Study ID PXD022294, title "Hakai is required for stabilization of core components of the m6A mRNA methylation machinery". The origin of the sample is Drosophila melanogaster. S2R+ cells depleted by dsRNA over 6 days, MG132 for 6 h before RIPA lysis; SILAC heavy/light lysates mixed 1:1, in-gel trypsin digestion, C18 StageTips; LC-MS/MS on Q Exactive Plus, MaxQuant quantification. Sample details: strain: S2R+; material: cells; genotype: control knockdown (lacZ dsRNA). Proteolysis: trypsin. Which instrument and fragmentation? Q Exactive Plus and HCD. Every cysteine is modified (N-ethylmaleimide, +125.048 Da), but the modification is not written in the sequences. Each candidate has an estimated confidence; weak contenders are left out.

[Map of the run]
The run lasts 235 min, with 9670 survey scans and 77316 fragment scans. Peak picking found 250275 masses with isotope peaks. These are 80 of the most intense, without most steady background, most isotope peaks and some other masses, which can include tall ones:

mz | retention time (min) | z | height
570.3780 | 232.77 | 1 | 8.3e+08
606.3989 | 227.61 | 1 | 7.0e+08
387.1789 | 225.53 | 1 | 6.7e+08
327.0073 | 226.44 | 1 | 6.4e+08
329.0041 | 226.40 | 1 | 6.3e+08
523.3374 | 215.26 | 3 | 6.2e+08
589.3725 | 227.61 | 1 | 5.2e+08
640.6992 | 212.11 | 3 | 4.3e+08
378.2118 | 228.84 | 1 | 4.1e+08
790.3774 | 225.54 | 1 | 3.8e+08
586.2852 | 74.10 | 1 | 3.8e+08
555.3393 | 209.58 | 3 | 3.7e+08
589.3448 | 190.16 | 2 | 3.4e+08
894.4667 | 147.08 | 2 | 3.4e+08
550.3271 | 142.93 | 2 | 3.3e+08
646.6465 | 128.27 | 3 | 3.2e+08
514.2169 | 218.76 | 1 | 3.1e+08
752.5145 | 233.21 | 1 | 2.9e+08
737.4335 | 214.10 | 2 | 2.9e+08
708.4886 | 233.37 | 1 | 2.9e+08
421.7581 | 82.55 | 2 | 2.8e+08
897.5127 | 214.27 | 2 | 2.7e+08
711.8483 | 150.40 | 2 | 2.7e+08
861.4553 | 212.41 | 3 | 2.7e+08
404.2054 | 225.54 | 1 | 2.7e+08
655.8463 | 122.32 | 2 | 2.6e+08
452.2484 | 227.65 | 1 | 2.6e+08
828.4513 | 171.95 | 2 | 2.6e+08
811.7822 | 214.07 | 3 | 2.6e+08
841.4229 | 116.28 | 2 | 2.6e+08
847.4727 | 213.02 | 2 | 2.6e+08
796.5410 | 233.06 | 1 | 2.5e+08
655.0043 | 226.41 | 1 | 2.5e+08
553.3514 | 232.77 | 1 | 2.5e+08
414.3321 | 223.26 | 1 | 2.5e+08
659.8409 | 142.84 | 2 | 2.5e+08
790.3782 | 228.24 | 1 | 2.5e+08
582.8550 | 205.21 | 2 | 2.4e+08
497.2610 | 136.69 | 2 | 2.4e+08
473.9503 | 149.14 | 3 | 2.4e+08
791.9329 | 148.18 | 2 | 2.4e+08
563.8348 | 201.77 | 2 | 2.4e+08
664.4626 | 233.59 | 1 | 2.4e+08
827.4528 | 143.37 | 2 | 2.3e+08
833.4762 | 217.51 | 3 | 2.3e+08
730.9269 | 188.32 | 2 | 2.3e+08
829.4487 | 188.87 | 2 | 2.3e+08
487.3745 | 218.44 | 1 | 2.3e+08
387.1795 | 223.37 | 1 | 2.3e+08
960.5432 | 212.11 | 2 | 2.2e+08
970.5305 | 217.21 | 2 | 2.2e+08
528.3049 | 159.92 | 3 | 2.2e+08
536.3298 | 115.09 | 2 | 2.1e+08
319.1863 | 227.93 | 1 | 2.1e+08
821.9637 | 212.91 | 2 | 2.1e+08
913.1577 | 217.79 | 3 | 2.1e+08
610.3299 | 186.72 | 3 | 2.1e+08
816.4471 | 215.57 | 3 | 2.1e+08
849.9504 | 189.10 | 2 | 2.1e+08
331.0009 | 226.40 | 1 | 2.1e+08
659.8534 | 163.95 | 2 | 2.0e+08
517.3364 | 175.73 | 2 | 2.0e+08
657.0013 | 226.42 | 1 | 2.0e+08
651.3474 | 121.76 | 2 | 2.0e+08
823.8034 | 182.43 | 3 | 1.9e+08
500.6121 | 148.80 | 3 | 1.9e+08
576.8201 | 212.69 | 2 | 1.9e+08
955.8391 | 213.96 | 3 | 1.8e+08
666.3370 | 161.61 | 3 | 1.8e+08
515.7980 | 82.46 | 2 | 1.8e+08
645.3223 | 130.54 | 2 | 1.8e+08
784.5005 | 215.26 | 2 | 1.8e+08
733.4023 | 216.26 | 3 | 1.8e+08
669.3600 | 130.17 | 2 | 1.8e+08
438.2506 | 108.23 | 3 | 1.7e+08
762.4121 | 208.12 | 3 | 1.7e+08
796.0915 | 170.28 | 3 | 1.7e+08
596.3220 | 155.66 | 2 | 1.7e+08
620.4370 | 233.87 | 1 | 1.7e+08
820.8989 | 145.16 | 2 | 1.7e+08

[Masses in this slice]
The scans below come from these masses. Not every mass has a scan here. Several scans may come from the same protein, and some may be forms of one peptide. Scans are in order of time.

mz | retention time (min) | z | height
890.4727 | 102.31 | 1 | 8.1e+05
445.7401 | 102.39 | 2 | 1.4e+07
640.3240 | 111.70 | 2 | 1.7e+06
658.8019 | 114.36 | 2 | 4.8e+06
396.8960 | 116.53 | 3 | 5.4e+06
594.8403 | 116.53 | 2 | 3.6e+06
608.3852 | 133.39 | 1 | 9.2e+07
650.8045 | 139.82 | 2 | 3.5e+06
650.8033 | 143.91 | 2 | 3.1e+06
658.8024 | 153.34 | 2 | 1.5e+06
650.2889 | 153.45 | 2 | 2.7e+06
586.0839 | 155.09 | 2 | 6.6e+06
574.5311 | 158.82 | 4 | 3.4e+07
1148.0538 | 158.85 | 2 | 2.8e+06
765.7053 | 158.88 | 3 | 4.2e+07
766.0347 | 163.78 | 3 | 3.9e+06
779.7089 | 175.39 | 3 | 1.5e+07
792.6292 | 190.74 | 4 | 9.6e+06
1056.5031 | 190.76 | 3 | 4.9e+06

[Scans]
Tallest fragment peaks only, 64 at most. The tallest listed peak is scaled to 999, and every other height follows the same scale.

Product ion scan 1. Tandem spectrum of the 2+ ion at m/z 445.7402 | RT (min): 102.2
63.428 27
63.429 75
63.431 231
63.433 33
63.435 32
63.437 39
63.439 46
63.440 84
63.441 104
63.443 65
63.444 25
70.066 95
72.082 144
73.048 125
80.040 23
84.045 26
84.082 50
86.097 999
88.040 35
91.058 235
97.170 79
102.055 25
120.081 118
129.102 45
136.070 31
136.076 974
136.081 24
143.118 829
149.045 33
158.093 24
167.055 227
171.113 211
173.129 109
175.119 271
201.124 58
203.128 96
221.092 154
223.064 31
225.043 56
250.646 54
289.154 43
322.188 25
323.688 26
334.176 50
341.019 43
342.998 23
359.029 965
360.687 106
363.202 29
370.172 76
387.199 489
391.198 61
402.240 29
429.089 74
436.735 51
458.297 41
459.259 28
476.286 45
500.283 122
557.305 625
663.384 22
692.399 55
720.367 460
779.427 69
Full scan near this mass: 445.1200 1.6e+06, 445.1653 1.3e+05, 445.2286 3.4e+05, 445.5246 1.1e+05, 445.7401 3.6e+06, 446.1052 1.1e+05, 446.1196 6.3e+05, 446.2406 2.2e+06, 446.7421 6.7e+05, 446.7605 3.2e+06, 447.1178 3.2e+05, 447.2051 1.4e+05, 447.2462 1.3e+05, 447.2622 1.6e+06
Explained peaks:
* 175.119 = y1
* 387.199 = y3
* 500.283 = y4
* 250.646 = y4^2
* 557.305 = y5
* 720.367 = y6
* 360.687 = y6^2
* 171.113 = b2
* 334.176 = b3
* 391.198 = b4
* 158.093 = y1-17
* 370.172 = y3-17
* 143.118 = a2
* 363.202 = a4
* 436.735 = precursor-18^2
* 221.092 = YG internal
* 70.066 = imm P
* 86.097 = imm L/I
* 88.040 = imm D
* 136.076 = imm Y
Candidate: GLYGLPDR (confidence 99%)

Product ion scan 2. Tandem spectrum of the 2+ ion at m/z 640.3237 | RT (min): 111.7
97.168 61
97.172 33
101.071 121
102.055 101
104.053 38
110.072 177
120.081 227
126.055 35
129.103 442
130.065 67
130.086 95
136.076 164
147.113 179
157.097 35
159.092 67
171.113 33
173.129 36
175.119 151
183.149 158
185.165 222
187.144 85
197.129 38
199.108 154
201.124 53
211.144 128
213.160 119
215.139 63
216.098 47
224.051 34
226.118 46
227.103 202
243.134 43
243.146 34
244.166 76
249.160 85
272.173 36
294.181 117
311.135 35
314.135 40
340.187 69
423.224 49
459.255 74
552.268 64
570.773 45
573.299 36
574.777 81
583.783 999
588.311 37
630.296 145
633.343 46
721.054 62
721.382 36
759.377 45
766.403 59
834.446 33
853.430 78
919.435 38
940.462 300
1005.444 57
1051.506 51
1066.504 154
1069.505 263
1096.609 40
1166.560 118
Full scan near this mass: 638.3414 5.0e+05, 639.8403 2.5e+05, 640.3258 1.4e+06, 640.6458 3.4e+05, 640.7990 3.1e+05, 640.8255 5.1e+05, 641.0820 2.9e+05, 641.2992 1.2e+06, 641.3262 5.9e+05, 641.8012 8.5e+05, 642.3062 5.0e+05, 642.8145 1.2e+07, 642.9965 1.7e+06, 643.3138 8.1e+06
Explained peaks:
* 147.113 = y1
* 294.181 = y2
* 423.224 = y3
* 552.268 = y4
* 766.403 = y6
* 853.430 = y7
* 940.462 = y8
* 1069.505 = y9
* 1166.560 = y10
* 583.783 = y10^2
* 211.144 = b2
* 340.187 = b3
* 129.103 = y1-18
* 130.086 = y1-17
* 574.777 = y10-18^2
* 183.149 = a2
* 187.144 = TI-28 internal
* 197.129 = TI-18 internal
* 199.108 = PE-28 internal
* 215.139 = TI internal
* 227.103 = PE internal
* 243.134 = IE internal
* 314.135 = PES internal
* 102.055 = imm E
* 120.081 = imm F
Candidate: LPESSTIEEFK (confidence 99%)

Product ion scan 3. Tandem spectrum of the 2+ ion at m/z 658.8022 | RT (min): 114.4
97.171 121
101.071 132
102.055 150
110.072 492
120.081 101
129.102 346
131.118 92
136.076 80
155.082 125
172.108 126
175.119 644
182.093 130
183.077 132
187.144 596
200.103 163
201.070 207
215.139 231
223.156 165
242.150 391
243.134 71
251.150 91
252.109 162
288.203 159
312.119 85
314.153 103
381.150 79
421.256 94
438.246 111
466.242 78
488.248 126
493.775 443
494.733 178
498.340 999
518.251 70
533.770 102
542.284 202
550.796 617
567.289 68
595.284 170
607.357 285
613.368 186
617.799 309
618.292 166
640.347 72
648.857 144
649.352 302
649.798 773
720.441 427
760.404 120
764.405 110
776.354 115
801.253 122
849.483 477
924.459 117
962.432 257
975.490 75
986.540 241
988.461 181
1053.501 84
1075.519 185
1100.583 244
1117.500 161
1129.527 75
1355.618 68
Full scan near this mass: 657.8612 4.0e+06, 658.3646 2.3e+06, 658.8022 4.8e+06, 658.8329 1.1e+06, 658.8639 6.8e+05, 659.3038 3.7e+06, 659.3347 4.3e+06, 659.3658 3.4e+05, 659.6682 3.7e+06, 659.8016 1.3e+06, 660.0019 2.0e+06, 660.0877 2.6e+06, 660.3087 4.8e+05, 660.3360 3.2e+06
Explained peaks:
* 175.119 = y1
* 288.203 = y2
* 498.340 = y4
* 613.368 = y5
* 760.404 = y6
* 988.461 = y7
* 494.733 = y7^2
* 1117.500 = y8
* 200.103 = b2
* 924.459 = y7-64
* 1053.501 = y8-64
* 182.093 = b2-18
* 183.077 = b2-17
* 312.119 = b3-17
* 801.253 = b6-18
* 101.071 = a1
* 172.108 = a2
* 649.798 = precursor-18^2
* 102.055 = imm E
Candidate: QAECM[Oxidation]DPLLR (confidence 99%)
Further peaks fit a co-eluting peptide: TINHEISVFVR/2 at m/z 657.86, with b2 215.139, y3 421.256, b4 466.242, b5 595.284, y5 607.357, y6 720.441, y7 849.483, y8 986.540, y9 1100.583

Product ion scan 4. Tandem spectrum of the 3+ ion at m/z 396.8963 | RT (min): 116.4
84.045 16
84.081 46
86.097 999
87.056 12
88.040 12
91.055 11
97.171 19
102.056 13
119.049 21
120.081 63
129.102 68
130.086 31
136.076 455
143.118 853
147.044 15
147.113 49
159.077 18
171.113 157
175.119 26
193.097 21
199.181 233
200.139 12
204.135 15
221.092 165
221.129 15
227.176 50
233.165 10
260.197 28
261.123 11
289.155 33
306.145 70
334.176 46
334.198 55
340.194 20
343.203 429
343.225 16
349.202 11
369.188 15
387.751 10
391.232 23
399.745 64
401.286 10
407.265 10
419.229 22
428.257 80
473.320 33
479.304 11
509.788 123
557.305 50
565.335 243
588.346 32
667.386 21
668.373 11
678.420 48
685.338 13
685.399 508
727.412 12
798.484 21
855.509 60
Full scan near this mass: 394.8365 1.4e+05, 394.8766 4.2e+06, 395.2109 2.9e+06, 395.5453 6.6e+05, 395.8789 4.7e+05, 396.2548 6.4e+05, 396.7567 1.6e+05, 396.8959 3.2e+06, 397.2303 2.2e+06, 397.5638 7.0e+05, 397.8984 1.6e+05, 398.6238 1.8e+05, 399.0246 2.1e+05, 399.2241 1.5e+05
Compared with scan 1, this peptide measures about 298.20 Da heavier. Shared peaks include that scan's b2 and b3. Shifted by that mass, divided by the ion's charge: that scan's y1 to 473.320 (y4 here), y3 to 685.399 (y6 here), y4 to 798.484 (y7 here), y4^2 to 399.745 (y7^2 here), y5 to 855.509 (y8 here).
Explained peaks:
* 147.113 = y1
* 204.135 = y2
* 473.320 = y4
* 588.346 = y5
* 685.399 = y6
* 343.203 = y6^2
* 798.484 = y7
* 399.745 = y7^2
* 855.509 = y8
* 428.257 = y8^2
* 509.788 = y9^2
* 340.194 = y9^3
* 171.113 = b2
* 334.176 = b3
* 129.102 = y1-18
* 130.086 = y1-17
* 667.386 = y6-18
* 668.373 = y6-17
* 334.198 = y6-18^2
* 391.232 = y7-17^2
* 143.118 = a2
* 193.097 = YG-28 internal
* 221.092 = YG internal
* 369.188 = PDR internal
* 84.081 = imm K-17
* 86.097 = imm L/I
* 88.040 = imm D
* 136.076 = imm Y
Candidate: GLYGLPDRIGK (confidence 99%)

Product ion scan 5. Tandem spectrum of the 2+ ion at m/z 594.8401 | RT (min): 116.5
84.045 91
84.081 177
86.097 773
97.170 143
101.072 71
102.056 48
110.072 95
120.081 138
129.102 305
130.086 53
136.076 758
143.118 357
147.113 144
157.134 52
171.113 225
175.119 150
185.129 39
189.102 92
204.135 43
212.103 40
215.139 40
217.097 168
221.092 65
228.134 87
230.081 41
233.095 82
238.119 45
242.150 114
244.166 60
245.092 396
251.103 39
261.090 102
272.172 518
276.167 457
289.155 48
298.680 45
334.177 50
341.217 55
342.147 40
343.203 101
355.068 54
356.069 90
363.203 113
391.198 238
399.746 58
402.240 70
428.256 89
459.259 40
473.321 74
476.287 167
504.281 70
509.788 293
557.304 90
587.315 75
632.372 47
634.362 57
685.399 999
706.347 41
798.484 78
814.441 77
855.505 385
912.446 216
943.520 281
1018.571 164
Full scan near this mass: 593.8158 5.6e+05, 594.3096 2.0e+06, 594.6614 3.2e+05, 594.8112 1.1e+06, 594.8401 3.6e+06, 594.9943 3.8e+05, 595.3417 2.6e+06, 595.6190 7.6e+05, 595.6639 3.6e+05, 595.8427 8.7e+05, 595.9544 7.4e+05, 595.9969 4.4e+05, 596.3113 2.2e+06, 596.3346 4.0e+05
The same neutral mass as scan 4, in a different charge state and at about the same time. Recurring here: that scan's y4, y6, y6^2, y7, y7^2, y8, y8^2 and y9^2.
Explained peaks:
* 147.113 = y1
* 204.135 = y2
* 473.321 = y4
* 685.399 = y6
* 343.203 = y6^2
* 798.484 = y7
* 399.746 = y7^2
* 855.505 = y8
* 428.256 = y8^2
* 1018.571 = y9
* 509.788 = y9^2
* 171.113 = b2
* 334.177 = b3
* 391.198 = b4
* 504.281 = b5
* 129.102 = y1-18
* 130.086 = y1-17
* 143.118 = a2
* 363.203 = a4
* 476.287 = a5
* 221.092 = YG internal
* 84.081 = imm K-17
* 86.097 = imm L/I
* 136.076 = imm Y
Candidate: GLYGLPDRIGK (confidence 99%)

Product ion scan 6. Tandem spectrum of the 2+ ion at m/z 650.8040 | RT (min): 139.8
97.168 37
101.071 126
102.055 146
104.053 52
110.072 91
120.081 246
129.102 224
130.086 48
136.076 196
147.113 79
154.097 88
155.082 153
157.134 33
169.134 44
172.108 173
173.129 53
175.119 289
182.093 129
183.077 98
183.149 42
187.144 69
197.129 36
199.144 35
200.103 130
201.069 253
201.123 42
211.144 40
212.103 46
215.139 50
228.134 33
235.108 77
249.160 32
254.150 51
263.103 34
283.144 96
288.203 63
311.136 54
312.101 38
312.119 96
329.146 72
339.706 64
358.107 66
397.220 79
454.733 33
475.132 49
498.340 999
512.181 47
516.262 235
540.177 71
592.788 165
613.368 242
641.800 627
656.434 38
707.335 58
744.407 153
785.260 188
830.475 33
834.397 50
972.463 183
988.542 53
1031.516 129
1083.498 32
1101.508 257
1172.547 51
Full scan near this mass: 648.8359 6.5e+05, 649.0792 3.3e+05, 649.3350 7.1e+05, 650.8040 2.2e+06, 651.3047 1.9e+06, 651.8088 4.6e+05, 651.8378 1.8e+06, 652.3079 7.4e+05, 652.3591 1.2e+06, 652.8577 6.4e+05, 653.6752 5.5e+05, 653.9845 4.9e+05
Against scan 3, the neutral mass is about 16.00 Da lighter. Shared peaks include scan 3's b2, y1, y2, y4 and y5. Shifted by that mass: scan 3's y6 to 744.407, y7 to 972.463, y8 to 1101.508.
Explained peaks:
* 175.119 = y1
* 288.203 = y2
* 498.340 = y4
* 613.368 = y5
* 744.407 = y6
* 972.463 = y7
* 1101.508 = y8
* 1172.547 = y9
* 200.103 = b2
* 329.146 = b3
* 1083.498 = y8-18
* 182.093 = b2-18
* 183.077 = b2-17
* 311.136 = b3-18
* 312.119 = b3-17
* 540.177 = b4-17
* 785.260 = b6-18
* 101.071 = a1
* 172.108 = a2
* 641.800 = precursor-18^2
* 183.149 = PL-28 internal
* 211.144 = PL internal
* 358.107 = EC internal
* 475.132 = CMD internal
* 102.055 = imm E
* 104.053 = imm M
Candidate: QAECMDPLLR (confidence 99%)

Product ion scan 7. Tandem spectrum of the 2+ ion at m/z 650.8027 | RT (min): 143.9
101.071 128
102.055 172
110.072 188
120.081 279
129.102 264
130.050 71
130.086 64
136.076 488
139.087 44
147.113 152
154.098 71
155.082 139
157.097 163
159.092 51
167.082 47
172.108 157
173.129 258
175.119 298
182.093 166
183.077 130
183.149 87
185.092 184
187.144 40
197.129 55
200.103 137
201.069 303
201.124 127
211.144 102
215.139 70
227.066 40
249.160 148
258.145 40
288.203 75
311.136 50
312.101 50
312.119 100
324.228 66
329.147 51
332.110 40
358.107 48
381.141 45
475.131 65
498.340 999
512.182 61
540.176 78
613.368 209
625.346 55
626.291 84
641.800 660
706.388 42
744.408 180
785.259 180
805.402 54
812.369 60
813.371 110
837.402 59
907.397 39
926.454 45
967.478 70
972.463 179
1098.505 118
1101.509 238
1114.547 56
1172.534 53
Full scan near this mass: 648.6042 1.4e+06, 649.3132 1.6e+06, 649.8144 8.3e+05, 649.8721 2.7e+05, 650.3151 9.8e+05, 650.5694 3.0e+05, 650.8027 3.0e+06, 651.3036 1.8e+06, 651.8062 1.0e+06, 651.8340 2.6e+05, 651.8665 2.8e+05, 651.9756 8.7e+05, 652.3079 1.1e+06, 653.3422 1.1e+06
The same precursor as scan 6, but 4 min later. Recurring here: scan 6's y1, y2, y4, y5, y6, y7, y8 and y9.
Explained peaks:
* 175.119 = y1
* 288.203 = y2
* 498.340 = y4
* 613.368 = y5
* 744.408 = y6
* 972.463 = y7
* 1101.509 = y8
* 1172.534 = y9
* 200.103 = b2
* 329.147 = b3
* 182.093 = b2-18
* 183.077 = b2-17
* 311.136 = b3-18
* 312.119 = b3-17
* 540.176 = b4-17
* 785.259 = b6-18
* 101.071 = a1
* 172.108 = a2
* 641.800 = precursor-18^2
* 183.149 = PL-28 internal
* 211.144 = PL internal
* 324.228 = PLL internal
* 358.107 = EC internal
* 475.131 = CMD internal
* 102.055 = imm E
Candidate: QAECMDPLLR (confidence 99%)

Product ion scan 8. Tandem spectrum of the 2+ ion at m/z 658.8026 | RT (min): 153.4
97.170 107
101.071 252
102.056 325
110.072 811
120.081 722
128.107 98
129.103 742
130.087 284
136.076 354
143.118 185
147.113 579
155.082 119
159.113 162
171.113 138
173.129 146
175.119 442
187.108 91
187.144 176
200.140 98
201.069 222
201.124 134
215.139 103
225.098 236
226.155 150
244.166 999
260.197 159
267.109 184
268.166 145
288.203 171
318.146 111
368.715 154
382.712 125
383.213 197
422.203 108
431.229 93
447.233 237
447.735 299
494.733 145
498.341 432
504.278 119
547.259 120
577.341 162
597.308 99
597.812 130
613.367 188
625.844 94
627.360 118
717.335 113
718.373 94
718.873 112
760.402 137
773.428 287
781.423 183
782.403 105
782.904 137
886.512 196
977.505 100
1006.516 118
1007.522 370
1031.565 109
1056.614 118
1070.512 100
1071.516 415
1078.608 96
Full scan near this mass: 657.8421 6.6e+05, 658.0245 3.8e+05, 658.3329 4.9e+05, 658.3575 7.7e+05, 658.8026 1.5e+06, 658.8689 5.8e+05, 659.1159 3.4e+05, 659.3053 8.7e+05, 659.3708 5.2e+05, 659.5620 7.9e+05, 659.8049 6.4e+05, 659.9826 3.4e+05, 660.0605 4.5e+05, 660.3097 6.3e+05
Same precursor as scan 3, but 39 min later. Shared peaks include scan 3's y1, y2, y4, y5, y6 and y7^2.
Explained peaks:
* 175.119 = y1
* 288.203 = y2
* 498.341 = y4
* 613.367 = y5
* 760.402 = y6
* 494.733 = y7^2
* 101.071 = a1
* 102.056 = imm E
Candidate: QAECM[Oxidation]DPLLR (confidence 90%)

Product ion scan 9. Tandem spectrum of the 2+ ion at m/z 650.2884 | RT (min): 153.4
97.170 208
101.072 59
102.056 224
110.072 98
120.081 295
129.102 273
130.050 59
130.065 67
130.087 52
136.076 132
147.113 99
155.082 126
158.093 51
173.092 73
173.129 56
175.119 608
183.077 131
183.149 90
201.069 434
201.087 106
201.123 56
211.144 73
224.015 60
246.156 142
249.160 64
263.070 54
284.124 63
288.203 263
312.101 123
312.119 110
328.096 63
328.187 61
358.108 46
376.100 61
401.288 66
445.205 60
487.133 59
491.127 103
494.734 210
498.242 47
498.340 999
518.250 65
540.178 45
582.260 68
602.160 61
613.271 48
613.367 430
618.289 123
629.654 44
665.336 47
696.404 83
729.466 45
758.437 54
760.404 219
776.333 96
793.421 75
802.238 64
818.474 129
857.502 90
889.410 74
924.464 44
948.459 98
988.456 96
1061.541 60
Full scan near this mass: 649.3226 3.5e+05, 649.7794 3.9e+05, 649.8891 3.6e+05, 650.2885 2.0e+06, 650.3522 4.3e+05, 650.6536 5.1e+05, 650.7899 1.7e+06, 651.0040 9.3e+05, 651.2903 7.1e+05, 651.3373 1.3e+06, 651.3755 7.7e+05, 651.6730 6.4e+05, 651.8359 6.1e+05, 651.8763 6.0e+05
Relative to scan 3, this peptide measures about 17.03 Da lighter. Shared peaks include scan 3's y1, y2, y4, y5, y6, y7 and y7^2. Shifted by that mass: that scan's b2 to 183.077.
Explained peaks:
* 175.119 = y1
* 288.203 = y2
* 401.288 = y3
* 498.340 = y4
* 613.367 = y5
* 760.404 = y6
* 988.456 = y7
* 494.734 = y7^2
* 183.077 = b2
* 312.119 = b3
* 540.178 = b4
* 802.238 = b6
* 158.093 = y1-17
* 696.404 = y6-64
* 924.464 = y7-64
* 155.082 = a2
* 284.124 = a3
* 618.289 = precursor-64^2
* 173.092 = AE-28 internal
* 183.149 = PL-28 internal
* 201.087 = AE internal
* 211.144 = PL internal
* 263.070 = M[Oxidation]D internal
* 358.108 = EC internal
* 376.100 = CM[Oxidation] internal
* 491.127 = CM[Oxidation]D internal
* 101.072 = imm Q
* 102.056 = imm E
Candidate: [Gln->pyro-Glu]-QAECM[Oxidation]DPLLR (confidence 99%)
Further peaks fit a co-eluting peptide: DRPPLVDIGVLYDGHER/3 at m/z 651.00, with y4 498.242, y5 613.271, y6 776.333, b7 793.421

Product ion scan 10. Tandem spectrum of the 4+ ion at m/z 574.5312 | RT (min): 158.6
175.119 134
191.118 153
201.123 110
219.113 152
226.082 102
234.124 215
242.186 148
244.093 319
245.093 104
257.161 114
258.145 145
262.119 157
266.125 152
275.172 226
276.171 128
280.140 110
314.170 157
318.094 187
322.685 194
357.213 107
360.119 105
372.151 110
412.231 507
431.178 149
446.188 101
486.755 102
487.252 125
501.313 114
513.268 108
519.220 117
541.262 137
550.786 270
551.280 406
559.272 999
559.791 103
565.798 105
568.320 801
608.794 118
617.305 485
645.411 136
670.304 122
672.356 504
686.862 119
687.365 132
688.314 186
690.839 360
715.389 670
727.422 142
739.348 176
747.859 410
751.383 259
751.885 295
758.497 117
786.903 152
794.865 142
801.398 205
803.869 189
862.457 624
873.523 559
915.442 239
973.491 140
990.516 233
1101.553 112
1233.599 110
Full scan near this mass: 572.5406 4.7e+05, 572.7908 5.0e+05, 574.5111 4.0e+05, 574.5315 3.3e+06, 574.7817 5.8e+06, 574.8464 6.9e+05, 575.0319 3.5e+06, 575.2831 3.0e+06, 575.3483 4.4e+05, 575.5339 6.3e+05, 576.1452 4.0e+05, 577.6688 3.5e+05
Explained peaks:
* 275.172 = y2
* 412.231 = y3
* 568.320 = y5
* 715.389 = y6
* 862.457 = y7
* 990.516 = y8
* 559.791 = y9^2
* 1233.599 = y10
* 617.305 = y10^2
* 690.839 = y11^2
* 747.859 = y12^2
* 242.186 = b2
* 357.213 = b3
* 559.272 = b5
* 280.140 = b5^2
* 672.356 = b6
* 801.398 = b7
* 915.442 = b8
* 257.161 = y2-18
* 258.145 = y2-17
* 973.491 = y8-17
* 487.252 = y8-17^2
* 1101.553 = y9-17
* 551.280 = y9-17^2
* 608.794 = y10-17^2
* 739.348 = y12-17^2
* 803.869 = y13-17^2
* 541.262 = b5-18
* 226.082 = EN-18 internal
* 234.124 = NF-28 internal
* 244.093 = EN internal
* 262.119 = NF internal
* 266.125 = HQ internal
* 318.094 = DSD internal
* 372.151 = DQQ internal
* 431.178 = DSDL internal
* 446.188 = KDSD internal
* 519.220 = FDQQ internal
Candidate: LKDSDLENFDQQFFGVHQK (confidence 99%)

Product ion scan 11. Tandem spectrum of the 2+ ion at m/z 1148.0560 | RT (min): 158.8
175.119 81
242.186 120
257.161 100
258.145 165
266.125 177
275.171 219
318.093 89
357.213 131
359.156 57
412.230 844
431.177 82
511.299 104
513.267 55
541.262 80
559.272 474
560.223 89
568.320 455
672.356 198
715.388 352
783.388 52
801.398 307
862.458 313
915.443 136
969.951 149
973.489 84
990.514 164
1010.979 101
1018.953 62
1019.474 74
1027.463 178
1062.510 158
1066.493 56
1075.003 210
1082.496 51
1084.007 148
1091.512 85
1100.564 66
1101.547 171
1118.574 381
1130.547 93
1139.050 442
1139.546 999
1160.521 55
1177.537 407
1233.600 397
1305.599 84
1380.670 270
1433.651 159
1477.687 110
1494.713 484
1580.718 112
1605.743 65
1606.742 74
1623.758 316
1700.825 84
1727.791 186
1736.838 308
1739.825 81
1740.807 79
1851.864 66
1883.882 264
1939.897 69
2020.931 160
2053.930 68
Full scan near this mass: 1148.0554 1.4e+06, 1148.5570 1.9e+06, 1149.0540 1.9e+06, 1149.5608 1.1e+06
Same neutral mass as scan 10, at another charge and at about the same time. Shared peaks include scan 10's b8, y2, y3, y5, y6, y7, y8 and y10.
Explained peaks:
* 275.171 = y2
* 412.230 = y3
* 511.299 = y4
* 568.320 = y5
* 715.388 = y6
* 862.458 = y7
* 990.514 = y8
* 1118.574 = y9
* 1233.600 = y10
* 1380.670 = y11
* 1494.713 = y12
* 1623.758 = y13
* 1736.838 = y14
* 1851.864 = y15
* 969.951 = y16^2
* 2053.930 = y17
* 1027.463 = y17^2
* 1091.512 = y18^2
* 242.186 = b2
* 357.213 = b3
* 559.272 = b5
* 672.356 = b6
* 801.398 = b7
* 915.443 = b8
* 1062.510 = b9
* 1177.537 = b10
* 1305.599 = b11
* 1433.651 = b12
* 1580.718 = b13
* 1727.791 = b14
* 1883.882 = b16
* 2020.931 = b17
* 1010.979 = b17^2
* 1075.003 = b18^2
* 257.161 = y2-18
* 258.145 = y2-17
* 973.489 = y8-17
* 1101.547 = y9-17
* 1477.687 = y12-17
* 1605.743 = y13-18
* 1606.742 = y13-17
* 1018.953 = y17-17^2
* 541.262 = b5-18
* 783.388 = b7-18
* 1160.521 = b10-17
* 1066.493 = b18-17^2
* 1139.050 = precursor-18^2
* 1139.546 = precursor-17^2
* 266.125 = HQ internal
* 318.093 = DSD internal
* 431.177 = DSDL internal
Candidate: LKDSDLENFDQQFFGVHQK (confidence 99%)

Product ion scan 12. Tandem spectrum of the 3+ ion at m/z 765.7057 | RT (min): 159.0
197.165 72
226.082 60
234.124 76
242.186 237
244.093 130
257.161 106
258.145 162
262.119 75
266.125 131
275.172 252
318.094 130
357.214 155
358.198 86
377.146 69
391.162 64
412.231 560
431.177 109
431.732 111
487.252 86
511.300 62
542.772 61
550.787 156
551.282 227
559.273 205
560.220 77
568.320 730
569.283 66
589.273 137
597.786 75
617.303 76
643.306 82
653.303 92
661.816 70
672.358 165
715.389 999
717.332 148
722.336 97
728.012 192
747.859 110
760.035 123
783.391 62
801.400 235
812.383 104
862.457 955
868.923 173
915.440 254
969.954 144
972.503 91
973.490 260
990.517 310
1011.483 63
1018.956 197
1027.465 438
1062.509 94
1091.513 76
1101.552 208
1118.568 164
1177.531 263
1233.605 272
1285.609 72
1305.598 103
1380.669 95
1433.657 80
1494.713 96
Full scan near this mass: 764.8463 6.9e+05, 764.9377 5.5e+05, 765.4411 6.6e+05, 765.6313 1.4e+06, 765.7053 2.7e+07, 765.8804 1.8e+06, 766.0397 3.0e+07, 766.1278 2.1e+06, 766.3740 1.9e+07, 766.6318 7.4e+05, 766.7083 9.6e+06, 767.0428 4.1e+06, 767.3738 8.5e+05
Same neutral mass as scan 10, at another charge and at about the same time. The peaks in common include that scan's y3, y5, y6, y7, y8, y10, y10^2 and y12^2.
Explained peaks:
* 275.172 = y2
* 412.231 = y3
* 511.300 = y4
* 568.320 = y5
* 715.389 = y6
* 358.198 = y6^2
* 862.457 = y7
* 431.732 = y7^2
* 990.517 = y8
* 1118.568 = y9
* 1233.605 = y10
* 617.303 = y10^2
* 1380.669 = y11
* 1494.713 = y12
* 747.859 = y12^2
* 812.383 = y13^2
* 868.923 = y14^2
* 969.954 = y16^2
* 1027.465 = y17^2
* 1091.513 = y18^2
* 728.012 = y18^3
* 242.186 = b2
* 357.214 = b3
* 559.273 = b5
* 672.358 = b6
* 801.400 = b7
* 915.440 = b8
* 1062.509 = b9
* 1177.531 = b10
* 589.273 = b10^2
* 1305.598 = b11
* 653.303 = b11^2
* 1433.657 = b12
* 717.332 = b12^2
* 257.161 = y2-18
* 258.145 = y2-17
* 973.490 = y8-17
* 487.252 = y8-17^2
* 1101.552 = y9-17
* 551.282 = y9-17^2
* 1018.956 = y17-17^2
* 783.391 = b7-18
* 760.035 = precursor-17^3
* 226.082 = EN-18 internal
* 234.124 = NF-28 internal
* 244.093 = EN internal
* 262.119 = NF internal
* 266.125 = HQ internal
* 318.094 = DSD internal
* 377.146 = NFD internal
* 391.162 = ENF internal
* 431.177 = DSDL internal
Candidate: LKDSDLENFDQQFFGVHQK (confidence 99%)

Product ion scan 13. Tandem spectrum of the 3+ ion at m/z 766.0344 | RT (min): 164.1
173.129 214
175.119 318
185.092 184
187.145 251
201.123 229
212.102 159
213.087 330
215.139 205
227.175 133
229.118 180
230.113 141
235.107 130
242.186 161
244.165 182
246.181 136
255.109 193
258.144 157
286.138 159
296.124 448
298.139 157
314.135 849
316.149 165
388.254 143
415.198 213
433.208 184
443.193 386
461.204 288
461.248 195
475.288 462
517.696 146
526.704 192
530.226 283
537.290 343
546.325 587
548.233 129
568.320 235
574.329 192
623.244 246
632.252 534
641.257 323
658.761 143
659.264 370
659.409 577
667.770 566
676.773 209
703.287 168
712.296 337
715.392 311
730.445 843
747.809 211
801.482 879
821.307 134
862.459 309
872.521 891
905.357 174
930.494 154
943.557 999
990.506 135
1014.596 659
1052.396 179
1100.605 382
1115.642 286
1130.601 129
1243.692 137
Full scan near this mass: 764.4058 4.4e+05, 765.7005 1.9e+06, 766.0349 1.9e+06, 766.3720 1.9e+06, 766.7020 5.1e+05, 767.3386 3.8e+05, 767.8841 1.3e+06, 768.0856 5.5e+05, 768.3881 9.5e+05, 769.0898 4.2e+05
Explained peaks:
* 568.320 = y5
* 715.392 = y6
* 862.459 = y7
* 990.506 = y8
* 242.186 = b2
* 258.144 = y2-17
Candidate: LKDSDLENFDQ[Deamidated]QFFGVHQK (confidence 35%); LKDSDLEN[Deamidated]FDQQFFGVHQK (confidence 30%); LKDSDLENFDQQ[Deamidated]FFGVHQK (confidence 5%)
Localization is not certain.

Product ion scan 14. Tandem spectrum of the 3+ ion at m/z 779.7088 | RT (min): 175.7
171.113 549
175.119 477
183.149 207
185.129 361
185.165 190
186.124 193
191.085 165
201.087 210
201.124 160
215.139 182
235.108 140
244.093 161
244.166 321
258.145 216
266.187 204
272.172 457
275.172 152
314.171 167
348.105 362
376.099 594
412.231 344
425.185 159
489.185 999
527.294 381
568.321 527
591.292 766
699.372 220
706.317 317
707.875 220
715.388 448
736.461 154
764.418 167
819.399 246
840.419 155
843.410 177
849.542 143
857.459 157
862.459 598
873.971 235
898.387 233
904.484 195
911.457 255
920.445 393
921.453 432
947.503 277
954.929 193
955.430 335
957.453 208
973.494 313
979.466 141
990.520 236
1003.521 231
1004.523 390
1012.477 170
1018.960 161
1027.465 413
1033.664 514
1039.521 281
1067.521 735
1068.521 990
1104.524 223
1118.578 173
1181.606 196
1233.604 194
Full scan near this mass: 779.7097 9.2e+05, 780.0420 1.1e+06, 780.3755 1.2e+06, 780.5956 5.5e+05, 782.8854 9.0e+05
Against scan 11, this peptide measures about 42.01 Da heavier. Shared peaks include scan 11's y3, y5, y6, y7, y8, y9, y10 and y17^2. Shifted by that mass: that scan's b7 to 843.410, b8 to 957.453, b9 to 1104.524.
Explained peaks:
* 275.172 = y2
* 412.231 = y3
* 568.321 = y5
* 715.388 = y6
* 862.459 = y7
* 990.520 = y8
* 1118.578 = y9
* 1233.604 = y10
* 1027.465 = y17^2
* 843.410 = b7
* 957.453 = b8
* 1104.524 = b9
* 258.145 = y2-17
* 973.494 = y8-17
* 1018.960 = y17-17^2
* 266.187 = b2-18
* 954.929 = b16-17^2
* 955.430 = b16-17^2+i
Candidate: [Acetyl]-LKDSDLENFDQQFFGVHQK (confidence 85%)

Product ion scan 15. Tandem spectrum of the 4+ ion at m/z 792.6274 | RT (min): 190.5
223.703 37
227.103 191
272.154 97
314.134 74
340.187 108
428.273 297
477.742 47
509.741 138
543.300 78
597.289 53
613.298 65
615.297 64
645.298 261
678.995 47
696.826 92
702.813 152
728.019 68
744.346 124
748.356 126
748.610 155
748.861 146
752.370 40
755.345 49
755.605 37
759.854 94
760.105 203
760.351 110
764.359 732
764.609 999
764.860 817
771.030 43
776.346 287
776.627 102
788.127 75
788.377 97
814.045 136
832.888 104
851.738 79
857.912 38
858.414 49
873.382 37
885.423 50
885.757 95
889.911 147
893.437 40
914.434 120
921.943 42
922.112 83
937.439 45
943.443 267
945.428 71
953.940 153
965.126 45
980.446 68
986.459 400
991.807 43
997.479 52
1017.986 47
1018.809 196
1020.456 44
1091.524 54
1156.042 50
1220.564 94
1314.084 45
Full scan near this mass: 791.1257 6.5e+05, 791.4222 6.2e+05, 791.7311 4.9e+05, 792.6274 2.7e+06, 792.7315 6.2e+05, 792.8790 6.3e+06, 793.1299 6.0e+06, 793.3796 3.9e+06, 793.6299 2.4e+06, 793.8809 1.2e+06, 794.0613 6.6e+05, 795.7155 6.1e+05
Explained peaks:
* 428.273 = y3
* 543.300 = y4
* 272.154 = y4^2
* 509.741 = y8^2
* 645.298 = y11^2
* 702.813 = y12^2
* 776.346 = y13^2
* 832.888 = y14^2
* 889.911 = y15^2
* 953.940 = y16^2
* 678.995 = y17^3
* 1091.524 = y18^2
* 728.019 = y18^3
* 1156.042 = y19^2
* 771.030 = y19^3
* 1220.564 = y20^2
* 814.045 = y20^3
* 851.738 = y21^3
* 885.423 = y22^3
* 914.434 = y23^3
* 943.443 = y24^3
* 1018.809 = y26^3
* 764.359 = y26^4
* 340.187 = b3
* 615.297 = b6
* 986.459 = b9
* 752.370 = b13^2
* 755.345 = y6-17
* 477.742 = y8-64^2
* 613.298 = y11-64^2
* 744.346 = y13-64^2
* 857.912 = y15-64^2
* 921.943 = y16-64^2
* 945.428 = y16-17^2
* 597.289 = b6-18
* 776.627 = precursor-64^4
* 788.127 = precursor-18^4
* 788.377 = precursor-17^4
* 227.103 = PE internal
* 314.134 = PES internal
* 764.609 = y26^4+i
* 764.860 = y26^4+2i
* 858.414 = y15-64^2+i
* 885.757 = y22^3+i
Candidate: LPESSTIEEFKQNLFDGVDM[Oxidation]VNDDPRR (confidence 99%)

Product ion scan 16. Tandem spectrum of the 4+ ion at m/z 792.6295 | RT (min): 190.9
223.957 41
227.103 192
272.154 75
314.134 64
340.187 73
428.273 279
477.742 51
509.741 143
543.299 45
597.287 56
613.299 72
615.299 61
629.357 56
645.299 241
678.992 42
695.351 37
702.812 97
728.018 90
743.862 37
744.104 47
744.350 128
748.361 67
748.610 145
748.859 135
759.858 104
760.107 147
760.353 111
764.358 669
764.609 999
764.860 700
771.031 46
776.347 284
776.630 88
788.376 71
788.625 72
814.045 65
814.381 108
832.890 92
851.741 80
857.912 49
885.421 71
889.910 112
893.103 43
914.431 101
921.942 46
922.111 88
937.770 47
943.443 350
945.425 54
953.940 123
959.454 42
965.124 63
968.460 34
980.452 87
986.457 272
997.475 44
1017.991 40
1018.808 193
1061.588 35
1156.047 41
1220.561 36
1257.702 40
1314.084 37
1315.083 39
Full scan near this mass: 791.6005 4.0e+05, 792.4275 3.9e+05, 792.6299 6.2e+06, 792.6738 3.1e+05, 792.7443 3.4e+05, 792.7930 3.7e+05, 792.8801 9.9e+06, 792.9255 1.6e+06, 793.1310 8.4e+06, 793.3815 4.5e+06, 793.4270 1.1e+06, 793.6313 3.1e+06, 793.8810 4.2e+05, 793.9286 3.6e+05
Same precursor as scan 15 and at about the same time. The peaks in common include that scan's y20^2, y20^3, y21^3, y22^3, y23^3, y24^3, y26^3 and y26^4.
Explained peaks:
* 428.273 = y3
* 543.299 = y4
* 272.154 = y4^2
* 509.741 = y8^2
* 645.299 = y11^2
* 702.812 = y12^2
* 776.347 = y13^2
* 832.890 = y14^2
* 889.910 = y15^2
* 953.940 = y16^2
* 678.992 = y17^3
* 728.018 = y18^3
* 1156.047 = y19^2
* 771.031 = y19^3
* 1220.561 = y20^2
* 814.045 = y20^3
* 851.741 = y21^3
* 885.421 = y22^3
* 914.431 = y23^3
* 943.443 = y24^3
* 1018.808 = y26^3
* 764.358 = y26^4
* 340.187 = b3
* 615.299 = b6
* 695.351 = b12^2
* 477.742 = y8-64^2
* 613.299 = y11-64^2
* 744.350 = y13-64^2
* 857.912 = y15-64^2
* 921.942 = y16-64^2
* 945.425 = y16-17^2
* 597.287 = b6-18
* 743.862 = b13-17^2
* 776.630 = precursor-64^4
* 788.376 = precursor-17^4
* 227.103 = PE internal
* 314.134 = PES internal
* 764.609 = y26^4+i
* 764.860 = y26^4+2i
* 788.625 = precursor-17^4+i
* 814.381 = y20^3+i
Candidate: LPESSTIEEFKQNLFDGVDM[Oxidation]VNDDPRR (confidence 99%)

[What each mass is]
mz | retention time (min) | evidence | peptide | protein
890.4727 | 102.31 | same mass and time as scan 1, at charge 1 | GLYGLPDR | FASN1
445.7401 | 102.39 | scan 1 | GLYGLPDR | FASN1
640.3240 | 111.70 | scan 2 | LPESSTIEEFK | FASN1
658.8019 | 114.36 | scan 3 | QAECM[Oxidation]DPLLR | FASN1
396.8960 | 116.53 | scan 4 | GLYGLPDRIGK | FASN1
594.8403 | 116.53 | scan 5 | GLYGLPDRIGK | FASN1
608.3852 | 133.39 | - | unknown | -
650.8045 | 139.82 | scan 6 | QAECMDPLLR | FASN1
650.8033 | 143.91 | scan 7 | QAECMDPLLR | FASN1
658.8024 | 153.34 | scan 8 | QAECM[Oxidation]DPLLR | FASN1
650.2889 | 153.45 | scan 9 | [Gln->pyro-Glu]-QAECM[Oxidation]DPLLR | FASN1
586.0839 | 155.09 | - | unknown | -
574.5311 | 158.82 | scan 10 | LKDSDLENFDQQFFGVHQK | FASN1
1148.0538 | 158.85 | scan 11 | LKDSDLENFDQQFFGVHQK | FASN1
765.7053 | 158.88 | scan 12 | LKDSDLENFDQQFFGVHQK | FASN1
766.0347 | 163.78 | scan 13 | LKDSDLENFDQ[Deamidated]QFFGVHQK (only a guess) | FASN1, if the peptide is right
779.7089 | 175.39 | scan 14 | [Acetyl]-LKDSDLENFDQQFFGVHQK | FASN1
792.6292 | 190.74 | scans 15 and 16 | LPESSTIEEFKQNLFDGVDM[Oxidation]VNDDPRR | FASN1
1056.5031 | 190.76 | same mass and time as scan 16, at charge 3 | LPESSTIEEFKQNLFDGVDM[Oxidation]VNDDPRR | FASN1

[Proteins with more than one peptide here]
- Scans 1, 2, 3, 4, 5, 6, 7, 8, 9, 10, 11, 12, 14, 15 and 16: 6 peptides of Fatty acid synthase (FASN1, B7Z001). These scans cover residues 151-177 and 181-220 of its 2540 residues. Scan 13 may belong here too.